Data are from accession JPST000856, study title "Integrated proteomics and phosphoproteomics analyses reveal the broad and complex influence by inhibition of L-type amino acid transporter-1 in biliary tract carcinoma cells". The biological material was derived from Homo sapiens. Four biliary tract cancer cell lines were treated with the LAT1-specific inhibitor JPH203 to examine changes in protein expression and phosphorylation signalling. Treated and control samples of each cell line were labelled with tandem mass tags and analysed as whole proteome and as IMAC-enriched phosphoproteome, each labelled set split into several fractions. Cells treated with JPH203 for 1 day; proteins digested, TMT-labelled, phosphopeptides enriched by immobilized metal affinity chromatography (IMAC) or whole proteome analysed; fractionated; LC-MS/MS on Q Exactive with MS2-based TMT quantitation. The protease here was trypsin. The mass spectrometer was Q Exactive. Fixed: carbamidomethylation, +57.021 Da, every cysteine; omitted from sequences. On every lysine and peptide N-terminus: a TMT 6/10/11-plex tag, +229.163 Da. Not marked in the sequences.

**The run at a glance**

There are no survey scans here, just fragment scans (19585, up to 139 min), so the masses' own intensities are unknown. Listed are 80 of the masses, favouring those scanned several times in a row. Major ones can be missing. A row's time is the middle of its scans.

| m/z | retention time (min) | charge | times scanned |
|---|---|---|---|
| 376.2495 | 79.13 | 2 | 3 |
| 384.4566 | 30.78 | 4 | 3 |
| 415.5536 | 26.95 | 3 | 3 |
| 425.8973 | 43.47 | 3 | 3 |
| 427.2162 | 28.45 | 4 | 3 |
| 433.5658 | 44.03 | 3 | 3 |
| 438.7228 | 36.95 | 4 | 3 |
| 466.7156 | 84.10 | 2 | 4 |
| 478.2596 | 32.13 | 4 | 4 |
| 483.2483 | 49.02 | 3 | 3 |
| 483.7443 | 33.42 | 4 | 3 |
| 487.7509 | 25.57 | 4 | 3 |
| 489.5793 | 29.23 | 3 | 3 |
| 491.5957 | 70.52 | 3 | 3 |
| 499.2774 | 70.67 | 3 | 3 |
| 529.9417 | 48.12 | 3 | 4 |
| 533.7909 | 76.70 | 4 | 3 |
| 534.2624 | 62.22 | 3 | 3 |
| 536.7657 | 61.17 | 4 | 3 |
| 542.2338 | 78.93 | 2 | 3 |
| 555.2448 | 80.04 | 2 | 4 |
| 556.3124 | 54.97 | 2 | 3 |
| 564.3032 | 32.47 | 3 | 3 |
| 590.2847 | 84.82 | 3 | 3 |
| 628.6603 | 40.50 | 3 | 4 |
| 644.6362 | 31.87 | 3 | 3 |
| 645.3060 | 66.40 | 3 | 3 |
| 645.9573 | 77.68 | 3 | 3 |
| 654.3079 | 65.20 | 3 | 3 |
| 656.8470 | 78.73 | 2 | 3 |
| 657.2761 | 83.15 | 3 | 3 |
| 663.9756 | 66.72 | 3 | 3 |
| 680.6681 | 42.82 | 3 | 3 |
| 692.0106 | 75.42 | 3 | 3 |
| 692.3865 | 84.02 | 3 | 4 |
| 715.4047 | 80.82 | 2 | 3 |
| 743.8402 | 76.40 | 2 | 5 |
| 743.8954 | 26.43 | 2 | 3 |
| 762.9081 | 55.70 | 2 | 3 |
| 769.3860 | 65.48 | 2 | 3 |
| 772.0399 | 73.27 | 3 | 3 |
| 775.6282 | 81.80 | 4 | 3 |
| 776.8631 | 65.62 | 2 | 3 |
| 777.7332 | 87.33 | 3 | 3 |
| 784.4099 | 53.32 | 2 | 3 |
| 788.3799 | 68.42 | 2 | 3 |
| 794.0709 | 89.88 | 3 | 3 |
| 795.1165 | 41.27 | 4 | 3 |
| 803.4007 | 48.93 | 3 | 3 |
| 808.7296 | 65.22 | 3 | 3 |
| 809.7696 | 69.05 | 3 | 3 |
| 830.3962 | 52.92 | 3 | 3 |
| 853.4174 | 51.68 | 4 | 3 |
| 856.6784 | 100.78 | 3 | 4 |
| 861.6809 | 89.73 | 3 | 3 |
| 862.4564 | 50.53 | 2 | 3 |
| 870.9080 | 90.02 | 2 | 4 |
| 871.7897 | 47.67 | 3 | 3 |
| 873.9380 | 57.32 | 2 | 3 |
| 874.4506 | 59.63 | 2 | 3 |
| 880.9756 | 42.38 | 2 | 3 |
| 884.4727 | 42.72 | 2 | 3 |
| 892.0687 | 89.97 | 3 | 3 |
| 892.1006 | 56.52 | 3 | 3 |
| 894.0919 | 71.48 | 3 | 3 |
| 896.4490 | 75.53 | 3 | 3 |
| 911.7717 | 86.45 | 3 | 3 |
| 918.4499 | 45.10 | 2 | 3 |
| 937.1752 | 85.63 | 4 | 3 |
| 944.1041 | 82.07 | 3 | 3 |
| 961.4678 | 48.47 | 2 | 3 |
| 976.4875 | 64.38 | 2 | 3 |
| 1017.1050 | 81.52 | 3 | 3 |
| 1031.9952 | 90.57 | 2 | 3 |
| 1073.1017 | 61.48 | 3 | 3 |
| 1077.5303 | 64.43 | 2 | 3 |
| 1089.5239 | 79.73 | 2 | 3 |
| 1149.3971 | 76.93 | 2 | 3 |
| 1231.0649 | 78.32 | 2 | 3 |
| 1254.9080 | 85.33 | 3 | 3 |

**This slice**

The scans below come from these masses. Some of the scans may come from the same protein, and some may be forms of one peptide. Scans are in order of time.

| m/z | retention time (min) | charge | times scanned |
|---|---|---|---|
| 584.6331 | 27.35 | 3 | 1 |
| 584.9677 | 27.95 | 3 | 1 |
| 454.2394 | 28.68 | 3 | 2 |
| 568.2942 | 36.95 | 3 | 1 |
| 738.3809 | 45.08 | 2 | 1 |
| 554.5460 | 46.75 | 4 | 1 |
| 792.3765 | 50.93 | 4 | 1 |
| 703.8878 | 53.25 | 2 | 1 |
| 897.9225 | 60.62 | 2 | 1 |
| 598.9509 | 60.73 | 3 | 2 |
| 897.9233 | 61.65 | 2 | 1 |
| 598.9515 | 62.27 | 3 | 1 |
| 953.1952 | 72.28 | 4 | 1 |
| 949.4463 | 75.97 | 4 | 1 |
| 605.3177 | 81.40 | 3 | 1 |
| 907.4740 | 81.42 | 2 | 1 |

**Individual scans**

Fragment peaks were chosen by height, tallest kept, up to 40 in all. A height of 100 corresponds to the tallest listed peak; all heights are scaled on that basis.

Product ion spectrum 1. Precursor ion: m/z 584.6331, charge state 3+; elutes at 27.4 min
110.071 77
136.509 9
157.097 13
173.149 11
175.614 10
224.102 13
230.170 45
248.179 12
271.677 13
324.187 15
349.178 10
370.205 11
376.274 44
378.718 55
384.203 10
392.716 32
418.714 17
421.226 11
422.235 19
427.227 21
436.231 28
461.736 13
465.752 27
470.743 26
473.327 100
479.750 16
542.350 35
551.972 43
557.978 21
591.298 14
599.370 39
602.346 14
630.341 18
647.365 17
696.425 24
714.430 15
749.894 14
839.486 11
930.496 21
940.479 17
Peak annotations:
376.274: y1 +K
473.327: y2 +P
714.430: y5 +PGS
647.365: b4
324.187: b4 2+
392.716: b5 2+ +H
436.231: b6 2+ +S
542.350: y3-H2O
271.677: y3-H2O 2+
599.370: y4-H2O
696.425: y5-H2O
630.341: b4-NH3
384.203: b5-NH3 2+
427.227: b6-H2O 2+
940.479: b7-H3PO4
470.743: b7-H3PO4 2+
591.298: b10-H3PO4 2+
551.972: parent-H3PO4 3+
110.071: immonium H
230.170: cleaved tag
Best candidate: RSSSHSS(+79.97)PGSPK
Assignment confidence: 0.55
Other possibilities: RSSSHSSPGS(+79.97)PK (0.35); RSSSHS(+79.97)SPGSPK (0.10)
The site of the modification is ambiguous.

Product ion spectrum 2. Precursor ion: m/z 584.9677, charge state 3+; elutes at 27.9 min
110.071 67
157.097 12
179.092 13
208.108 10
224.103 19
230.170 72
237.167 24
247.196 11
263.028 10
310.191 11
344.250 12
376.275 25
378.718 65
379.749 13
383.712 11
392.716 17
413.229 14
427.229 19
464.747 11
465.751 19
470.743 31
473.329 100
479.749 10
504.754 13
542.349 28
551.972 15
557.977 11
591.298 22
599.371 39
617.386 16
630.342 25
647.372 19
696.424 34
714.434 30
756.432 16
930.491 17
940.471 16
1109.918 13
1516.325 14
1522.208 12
Peak annotations:
376.275: y1 +K
473.329: y2 +P
237.167: y2 2+
617.386: y4 +GS
714.434: y5 +P
647.372: b4
392.716: b5 2+ +H
542.349: y3-H2O
599.371: y4-H2O
696.424: y5-H2O
630.342: b4-NH3
383.712: b5-H2O 2+
427.229: b6-H3PO4 2+
940.471: b7-H3PO4
470.743: b7-H3PO4 2+
591.298: b10-H3PO4 2+
551.972: parent-H3PO4 3+
110.071: immonium H
230.170: cleaved tag
Best candidate: RSSSHS(+79.97)SPGSPK as its M+1 isotope
Assignment confidence: 0.50
Other possibilities: RSSSHSS(+79.97)PGSPK as its M+1 isotope (0.30); RSSSHSSPGS(+79.97)PK as its M+1 isotope (0.05); RS(+79.97)SSHSSPGSPK as its M+1 isotope (0.05)
The site of the modification is ambiguous.

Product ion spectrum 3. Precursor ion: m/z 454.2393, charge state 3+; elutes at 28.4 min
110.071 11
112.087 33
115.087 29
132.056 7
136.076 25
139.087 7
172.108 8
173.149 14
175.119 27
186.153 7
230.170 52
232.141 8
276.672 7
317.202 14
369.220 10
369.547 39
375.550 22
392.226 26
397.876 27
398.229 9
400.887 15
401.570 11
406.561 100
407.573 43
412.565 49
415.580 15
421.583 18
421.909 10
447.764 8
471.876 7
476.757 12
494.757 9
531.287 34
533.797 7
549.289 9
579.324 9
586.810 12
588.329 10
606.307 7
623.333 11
Peak annotations: nothing assigned
Best candidate: no reliable match

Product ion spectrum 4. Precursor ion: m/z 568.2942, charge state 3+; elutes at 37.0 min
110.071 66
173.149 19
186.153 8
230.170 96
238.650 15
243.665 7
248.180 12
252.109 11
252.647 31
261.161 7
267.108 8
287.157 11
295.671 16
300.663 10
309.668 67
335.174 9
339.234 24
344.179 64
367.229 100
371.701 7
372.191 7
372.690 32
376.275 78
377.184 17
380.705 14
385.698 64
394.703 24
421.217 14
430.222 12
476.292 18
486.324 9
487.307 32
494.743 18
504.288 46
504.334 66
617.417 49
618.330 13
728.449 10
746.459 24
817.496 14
Peak annotations:
376.275: y1 +K
504.334: y2 +Q
617.417: y3 +L
746.459: y4 +E
817.496: y5 +A
367.229: b1 +H
504.288: b2 +H
252.647: b2 2+
618.330: b3 +N
309.668: b3 2+
486.324: y2-H2O
487.307: y2-NH3
728.449: y4-H2O
300.663: b3-H2O 2+
344.179: b4-H3PO4 2+
394.703: b5-H3PO4 2+
430.222: b6-H3PO4 2+
494.743: b7-H3PO4 2+
339.234: a1
476.292: a2
252.109: int(HN)
110.071: immonium H
230.170: cleaved tag
Best candidate: HHNS(+79.97)TAELQK
Assignment confidence: 0.95

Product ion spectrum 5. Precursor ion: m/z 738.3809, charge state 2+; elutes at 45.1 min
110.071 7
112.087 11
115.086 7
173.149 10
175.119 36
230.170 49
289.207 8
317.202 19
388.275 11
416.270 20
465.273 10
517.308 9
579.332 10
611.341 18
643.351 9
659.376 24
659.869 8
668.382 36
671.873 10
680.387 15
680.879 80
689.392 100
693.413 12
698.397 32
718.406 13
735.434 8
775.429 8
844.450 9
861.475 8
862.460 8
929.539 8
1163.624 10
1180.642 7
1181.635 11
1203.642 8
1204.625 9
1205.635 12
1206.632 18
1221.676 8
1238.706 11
Peak annotations:
175.119: y1 +R
517.308: y4 +LTQ
317.202: b1 +S
416.270: b2 +V
579.332: b3 +Y
735.434: b4 +R
643.351: y6-H3PO4
718.406: b4-NH3
775.429: b5-NH3
861.475: b6-H3PO4
289.207: a1
388.275: a2
689.392: parent-H3PO4 2+
112.087: immonium R-NH3
230.170: cleaved tag
Best candidate: SVYRGS(+79.97)LTQR
Assignment confidence: 0.90
Other possibilities: SVYRGSLT(+79.97)QR (0.05)
The site of the modification is ambiguous.

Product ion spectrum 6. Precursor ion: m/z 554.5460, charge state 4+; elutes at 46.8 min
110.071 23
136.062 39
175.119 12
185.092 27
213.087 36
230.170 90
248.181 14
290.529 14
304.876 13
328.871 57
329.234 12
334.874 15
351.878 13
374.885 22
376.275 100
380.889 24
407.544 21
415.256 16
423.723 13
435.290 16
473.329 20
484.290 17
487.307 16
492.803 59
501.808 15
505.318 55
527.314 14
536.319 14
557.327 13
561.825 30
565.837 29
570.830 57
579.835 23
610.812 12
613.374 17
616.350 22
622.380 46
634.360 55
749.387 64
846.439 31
Peak annotations:
376.275: y1 +K
505.318: y2 +E
634.360: y3 +E
749.387: y4 +D
846.439: y5 +P
423.723: y5 2+
487.307: y2-H2O
616.350: y3-H2O
435.290: b4-H3PO4 2+
492.803: b5-H3PO4 2+
536.319: b6-H3PO4 2+
579.835: b7-H3PO4 2+
230.170: cleaved tag
Best candidate: RKGS(+79.97)DSSIPDEEK
Assignment confidence: 0.90
Other possibilities: RKGSDS(+79.97)SIPDEEK (0.05)
The site of the modification is ambiguous.

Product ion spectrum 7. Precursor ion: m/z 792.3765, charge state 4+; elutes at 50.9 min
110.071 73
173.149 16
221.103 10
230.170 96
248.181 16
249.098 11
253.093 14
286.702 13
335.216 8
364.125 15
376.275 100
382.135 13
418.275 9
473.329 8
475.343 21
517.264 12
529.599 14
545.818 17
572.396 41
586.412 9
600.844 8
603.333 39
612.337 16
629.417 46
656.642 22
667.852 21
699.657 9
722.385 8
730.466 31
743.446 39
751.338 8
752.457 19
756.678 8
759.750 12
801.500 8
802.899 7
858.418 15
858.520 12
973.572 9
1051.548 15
Peak annotations:
376.275: y1 +K
475.343: y2 +V
572.396: y3 +P
286.702: y3 2+
629.417: y4 +G
730.466: y5 +T
801.500: y6 +A
858.520: y7 +G
418.275: b3 2+ +TKF
545.818: b6-H3PO4 2+
603.333: b7-H3PO4 2+
667.852: b8-H3PO4 2+
858.418: b11-H3PO4 2+
253.093: int(HD)
364.125: int(DEH-H2O)
382.135: int(DEH)
110.071: immonium H
230.170: cleaved tag
Best candidate: TKFAS(+79.97)DDEHDEHDENGATGPVK
Assignment confidence: 0.85
Other possibilities: T(+79.97)KFASDDEHDEHDENGATGPVK (0.15)
The site of the modification is ambiguous.

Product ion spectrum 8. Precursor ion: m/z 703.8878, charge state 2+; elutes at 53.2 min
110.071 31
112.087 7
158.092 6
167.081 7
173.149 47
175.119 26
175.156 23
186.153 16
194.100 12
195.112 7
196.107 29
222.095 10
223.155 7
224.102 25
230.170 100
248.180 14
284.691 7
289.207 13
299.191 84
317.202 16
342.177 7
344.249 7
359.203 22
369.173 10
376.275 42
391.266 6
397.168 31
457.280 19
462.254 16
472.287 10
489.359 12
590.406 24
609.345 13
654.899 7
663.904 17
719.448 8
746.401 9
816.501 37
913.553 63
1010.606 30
Peak annotations:
376.275: y1 +K
489.359: y2 +I
590.406: y3 +T
719.448: y4 +E
816.501: y5 +P
913.553: y6 +P
457.280: y6 2+
1010.606: y7 +P
397.168: b1 +S(+79.97)
369.173: a1
654.899: parent-H3PO4 2+
230.170: cleaved tag
Best candidate: S(+79.97)PPPETIK
Assignment confidence: 0.90
Other possibilities: S(+79.97)PPPETLK (0.05)
The sequence fits with Ile and with Leu.

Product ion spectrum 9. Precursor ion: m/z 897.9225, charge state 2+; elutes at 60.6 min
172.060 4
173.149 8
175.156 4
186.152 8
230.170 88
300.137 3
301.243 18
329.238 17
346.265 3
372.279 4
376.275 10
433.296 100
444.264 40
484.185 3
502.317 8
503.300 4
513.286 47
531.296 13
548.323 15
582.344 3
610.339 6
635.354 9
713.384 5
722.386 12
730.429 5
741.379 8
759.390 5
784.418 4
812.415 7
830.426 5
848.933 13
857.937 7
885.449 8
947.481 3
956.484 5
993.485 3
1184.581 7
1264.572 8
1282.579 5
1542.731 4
Peak annotations:
376.275: y1 +K
433.296: y2 +G
548.323: y3 +N(+0.98)
329.238: b1 +V
444.264: b2 +D
531.296: b3 +S
759.390: b5 +PM
830.426: b6 +A
993.485: b7 +Y
513.286: b3-H2O
610.339: b4-H2O
741.379: b5-H2O
812.415: b6-H2O
301.243: a1
503.300: a3
848.933: parent-H3PO4 2+
300.137: int(PMA)
230.170: cleaved tag
Best candidate: VDSPMAYSS(+79.97)N(+0.98)GK
Assignment confidence: 0.90

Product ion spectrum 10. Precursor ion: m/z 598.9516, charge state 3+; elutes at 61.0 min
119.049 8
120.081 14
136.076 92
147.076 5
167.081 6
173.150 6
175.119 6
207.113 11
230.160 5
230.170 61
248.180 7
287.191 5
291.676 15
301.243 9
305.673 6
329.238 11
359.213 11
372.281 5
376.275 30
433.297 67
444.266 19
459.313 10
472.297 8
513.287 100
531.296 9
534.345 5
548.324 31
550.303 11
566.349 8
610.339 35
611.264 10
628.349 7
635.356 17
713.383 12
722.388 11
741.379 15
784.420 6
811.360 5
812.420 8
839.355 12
The same neutral mass as scan 9, at another charge and at about the same time. A modification may sit on another residue here, which would move the fragments between the two sites. The peaks in common include scan 9's b1, b2, y1, y2 and y3.
Peak annotations:
376.275: y1 +K
433.297: y2 +G
548.324: y3 +N(+0.98)
635.356: y4 +S
722.388: y5 +S
329.238: b1 +V
444.266: b2 +D
611.264: b3 +S(+79.97)
839.355: b5 +PM
531.296: y3-NH3
513.287: b3-H3PO4
610.339: b4-H3PO4
741.379: b5-H3PO4
812.420: b6-H3PO4
301.243: a1
811.360: a5
136.076: immonium Y
230.170: cleaved tag
Best candidate: VDS(+79.97)PMAYSSN(+0.98)GK
Assignment confidence: 0.90

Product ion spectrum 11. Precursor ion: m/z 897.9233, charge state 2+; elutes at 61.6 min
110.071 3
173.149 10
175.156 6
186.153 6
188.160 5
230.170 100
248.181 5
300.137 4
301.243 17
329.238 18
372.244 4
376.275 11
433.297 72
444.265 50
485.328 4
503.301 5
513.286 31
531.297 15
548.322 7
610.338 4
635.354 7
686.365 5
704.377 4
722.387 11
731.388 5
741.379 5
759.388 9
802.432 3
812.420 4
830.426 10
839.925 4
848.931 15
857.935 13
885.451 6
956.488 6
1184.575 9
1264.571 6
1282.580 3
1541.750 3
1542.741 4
The same neutral mass as scan 10, at another charge. A modification may sit on another residue here, which would move the fragments between the two sites. Recurring here: scan 10's b1, b2, y1, y2 and y3.
Peak annotations:
376.275: y1 +K
433.297: y2 +G
548.322: y3 +N(+0.98)
329.238: b1 +V
444.265: b2 +D
531.297: b3 +S
759.388: b5 +PM
830.426: b6 +A
704.377: y5-H3PO4
513.286: b3-H2O
610.338: b4-H2O
741.379: b5-H2O
812.420: b6-H2O
301.243: a1
503.301: a3
802.432: a6
848.931: parent-H3PO4 2+
300.137: int(PMA)
230.170: cleaved tag
Best candidate: VDSPMAYSS(+79.97)N(+0.98)GK
Assignment confidence: 0.90

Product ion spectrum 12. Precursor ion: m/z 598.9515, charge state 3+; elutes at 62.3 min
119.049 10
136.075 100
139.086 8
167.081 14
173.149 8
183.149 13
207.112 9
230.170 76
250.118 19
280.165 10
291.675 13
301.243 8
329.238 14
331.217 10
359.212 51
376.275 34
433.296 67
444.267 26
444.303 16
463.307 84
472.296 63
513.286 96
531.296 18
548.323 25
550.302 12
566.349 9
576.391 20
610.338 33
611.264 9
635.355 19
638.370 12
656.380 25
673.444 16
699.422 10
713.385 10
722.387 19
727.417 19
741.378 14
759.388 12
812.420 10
The same precursor as scan 10. A modification may sit on another residue here, which would move the fragments between the two sites. The peaks in common include scan 10's b1, b2, y1, y2, y3, y4 and y5.
Peak annotations:
376.275: y1 +K
433.296: y2 +G
548.323: y3 +N(+0.98)
635.355: y4 +S
722.387: y5 +S
329.238: b1 +V
444.267: b2 +D
531.296: b3 +S
759.388: b5 +PM
513.286: b3-H2O
610.338: b4-H2O
741.378: b5-H2O
812.420: b6-H2O
301.243: a1
136.075: immonium Y
230.170: cleaved tag
Best candidate: VDSPMAY(+79.97)SSN(+0.98)GK
Assignment confidence: 0.75

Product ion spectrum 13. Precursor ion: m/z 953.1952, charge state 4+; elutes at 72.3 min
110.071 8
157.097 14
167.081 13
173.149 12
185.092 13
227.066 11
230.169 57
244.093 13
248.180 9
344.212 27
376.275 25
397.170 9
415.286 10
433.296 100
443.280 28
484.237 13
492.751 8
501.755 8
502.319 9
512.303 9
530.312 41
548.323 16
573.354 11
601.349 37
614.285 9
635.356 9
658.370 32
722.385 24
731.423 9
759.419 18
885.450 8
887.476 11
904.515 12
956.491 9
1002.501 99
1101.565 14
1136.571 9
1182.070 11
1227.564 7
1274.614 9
Compared with scan 10, the neutral mass is about 2014.92 Da heavier. Shared peaks include that scan's y1, y2, y3, y4 and y5.
Peak annotations:
376.275: y1 +K
433.296: y2 +G
548.323: y3 +N(+0.98)
635.356: y4 +S
722.385: y5 +S
885.450: y6 +Y
956.491: y7 +A
344.212: b1 +N
443.280: b2 +V
530.312: b3 +S
601.349: b4 +A
658.370: b5 +G
759.419: b6 +T
887.476: b7 +Q
1002.501: b8 +D
1101.565: b9 +V
1136.571: y9-CH4SO
512.303: b3-H2O
415.286: a2
502.319: a3
573.354: a4
731.423: a6
157.097: int(PS-CO)
167.081: int(PS-H2O)
185.092: int(PS)
244.093: int(QD)
397.170: int(PPSD)
230.169: cleaved tag
Best candidate: NVSAGTQDVPS(+79.97)PPSDYVERVDSPM(+15.99)AYSSN(+0.98)GK
Assignment confidence: 0.90

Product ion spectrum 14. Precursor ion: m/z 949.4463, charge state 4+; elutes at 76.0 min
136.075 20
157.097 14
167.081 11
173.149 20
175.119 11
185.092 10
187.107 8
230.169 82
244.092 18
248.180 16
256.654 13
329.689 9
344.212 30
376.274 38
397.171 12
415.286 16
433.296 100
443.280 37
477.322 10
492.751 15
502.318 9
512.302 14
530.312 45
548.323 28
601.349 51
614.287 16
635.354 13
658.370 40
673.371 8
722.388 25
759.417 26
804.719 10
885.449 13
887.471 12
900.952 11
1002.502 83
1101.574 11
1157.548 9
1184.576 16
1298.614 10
Peak annotations:
376.274: y1 +K
433.296: y2 +G
548.323: y3 +N(+0.98)
635.354: y4 +S
722.388: y5 +S
885.449: y6 +Y
1184.576: y9 +PMA
344.212: b1 +N
443.280: b2 +V
530.312: b3 +S
601.349: b4 +A
658.370: b5 +G
759.417: b6 +T
887.471: b7 +Q
1002.502: b8 +D
1101.574: b9 +V
1157.548: y19-H2O 2+
512.302: b3-H2O
415.286: a2
502.318: a3
157.097: int(PS-CO)
167.081: int(PS-H2O)
185.092: int(PS)
187.107: int(VS)
244.092: int(QD)
397.171: int(PPSD)
136.075: immonium Y
230.169: cleaved tag
Best candidate: NVSAGTQDVPS(+79.97)PPSDYVERVDSPMAYSSN(+0.98)GK as its M+1 isotope
Assignment confidence: 0.90

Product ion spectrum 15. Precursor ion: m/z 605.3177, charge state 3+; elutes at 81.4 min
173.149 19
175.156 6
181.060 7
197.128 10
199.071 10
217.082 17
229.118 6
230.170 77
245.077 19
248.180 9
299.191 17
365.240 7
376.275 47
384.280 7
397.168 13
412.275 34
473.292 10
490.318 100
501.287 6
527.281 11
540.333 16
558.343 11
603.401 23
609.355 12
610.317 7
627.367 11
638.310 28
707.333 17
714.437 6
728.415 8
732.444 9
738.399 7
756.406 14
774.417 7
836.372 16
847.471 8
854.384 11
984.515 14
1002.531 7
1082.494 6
Peak annotations:
376.275: y1 +K
490.318: y2 +N
603.401: y3 +I
732.444: y4 +E
847.471: y5 +D
397.168: b1 +S(+79.97)
638.310: b3 +LQ
854.384: b5 +SE
1082.494: b7 +LD
473.292: y2-NH3
714.437: y4-H2O
412.275: b2-H3PO4
540.333: b3-H3PO4
627.367: b4-H3PO4
707.333: b4-H2O
756.406: b5-H3PO4
836.372: b5-H2O
984.515: b7-H3PO4
610.317: a3
199.071: int(SE-H2O)
217.082: int(SE)
229.118: int(LD)
245.077: int(DE)
230.170: cleaved tag
Best candidate: S(+79.97)LQSELDEINK
Assignment confidence: 0.99

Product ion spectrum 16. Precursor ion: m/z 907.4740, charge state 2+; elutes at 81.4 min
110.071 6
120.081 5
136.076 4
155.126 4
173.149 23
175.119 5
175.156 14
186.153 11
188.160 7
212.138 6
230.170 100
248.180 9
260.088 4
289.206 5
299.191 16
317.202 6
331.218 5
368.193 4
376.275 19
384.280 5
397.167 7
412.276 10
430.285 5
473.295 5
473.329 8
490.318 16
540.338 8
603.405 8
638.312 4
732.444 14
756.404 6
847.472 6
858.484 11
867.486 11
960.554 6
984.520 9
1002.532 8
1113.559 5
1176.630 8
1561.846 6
Same neutral mass as scan 15, at another charge and at about the same time. Recurring here: that scan's b1, b3, y1, y2, y3, y4 and y5.
Peak annotations:
376.275: y1 +K
490.318: y2 +N
603.405: y3 +I
732.444: y4 +E
847.472: y5 +D
960.554: y6 +L
1176.630: y8 +SE
397.167: b1 +S(+79.97)
638.312: b3 +LQ
473.295: y2-NH3
412.276: b2-H3PO4
540.338: b3-H3PO4
756.404: b5-H3PO4
984.520: b7-H3PO4
1113.559: b8-H3PO4
858.484: parent-H3PO4 2+
230.170: cleaved tag
Best candidate: S(+79.97)LQSELDEINK
Assignment confidence: 0.99

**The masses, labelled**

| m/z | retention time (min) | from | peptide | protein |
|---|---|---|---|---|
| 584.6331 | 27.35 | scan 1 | RSSSHSS(+79.97)PGSPK (site uncertain) | ZCCHC8 |
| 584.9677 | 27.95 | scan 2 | RSSSHS(+79.97)SPGSPK as its M+1 isotope (site uncertain) | ZCCHC8 |
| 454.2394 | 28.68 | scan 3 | unknown | - |
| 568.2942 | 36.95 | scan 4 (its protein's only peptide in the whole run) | HHNS(+79.97)TAELQK | ABCC1 (rests on one peptide) |
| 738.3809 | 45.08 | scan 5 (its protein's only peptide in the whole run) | SVYRGS(+79.97)LTQR (site uncertain) | MLPH (rests on one peptide) |
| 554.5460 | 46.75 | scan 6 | RKGS(+79.97)DSSIPDEEK (site uncertain) | JMJD1C |
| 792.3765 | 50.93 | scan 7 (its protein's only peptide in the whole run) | TKFAS(+79.97)DDEHDEHDENGATGPVK (site uncertain) | SSB (rests on one peptide) |
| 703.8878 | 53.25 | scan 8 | S(+79.97)PPPETIK | JMJD1C (or a close relative) |
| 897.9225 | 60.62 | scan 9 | VDSPMAYSS(+79.97)N(+0.98)GK | OCLN |
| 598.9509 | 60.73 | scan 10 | VDS(+79.97)PMAYSSN(+0.98)GK | OCLN |
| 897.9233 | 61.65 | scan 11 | VDSPMAYSS(+79.97)N(+0.98)GK | OCLN |
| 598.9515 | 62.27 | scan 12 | VDSPMAY(+79.97)SSN(+0.98)GK (uncertain) | OCLN, if the peptide is right |
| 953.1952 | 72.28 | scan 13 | NVSAGTQDVPS(+79.97)PPSDYVERVDSPM(+15.99)AYSSN(+0.98)GK | OCLN |
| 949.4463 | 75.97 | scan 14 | NVSAGTQDVPS(+79.97)PPSDYVERVDSPMAYSSN(+0.98)GK as its M+1 isotope | OCLN |
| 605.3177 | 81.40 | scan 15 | S(+79.97)LQSELDEINK | OCLN |
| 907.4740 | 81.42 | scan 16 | S(+79.97)LQSELDEINK | OCLN |

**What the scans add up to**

- Scans 6 and 8: 2 peptides of Probable JmjC domain-containing histone demethylation protein 2C (JMJD1C, Q15652). These scans cover residues 314-326 and 617-624 of its 2540 residues. 1 of the peptides could also come from a close relative.
- Scans 9, 10, 11, 13, 14, 15 and 16: 3 peptides of Occludin (OCLN, Q16625). These scans cover residues 300-330 and 445-455 of its 522 residues. Scan 12 may belong here too.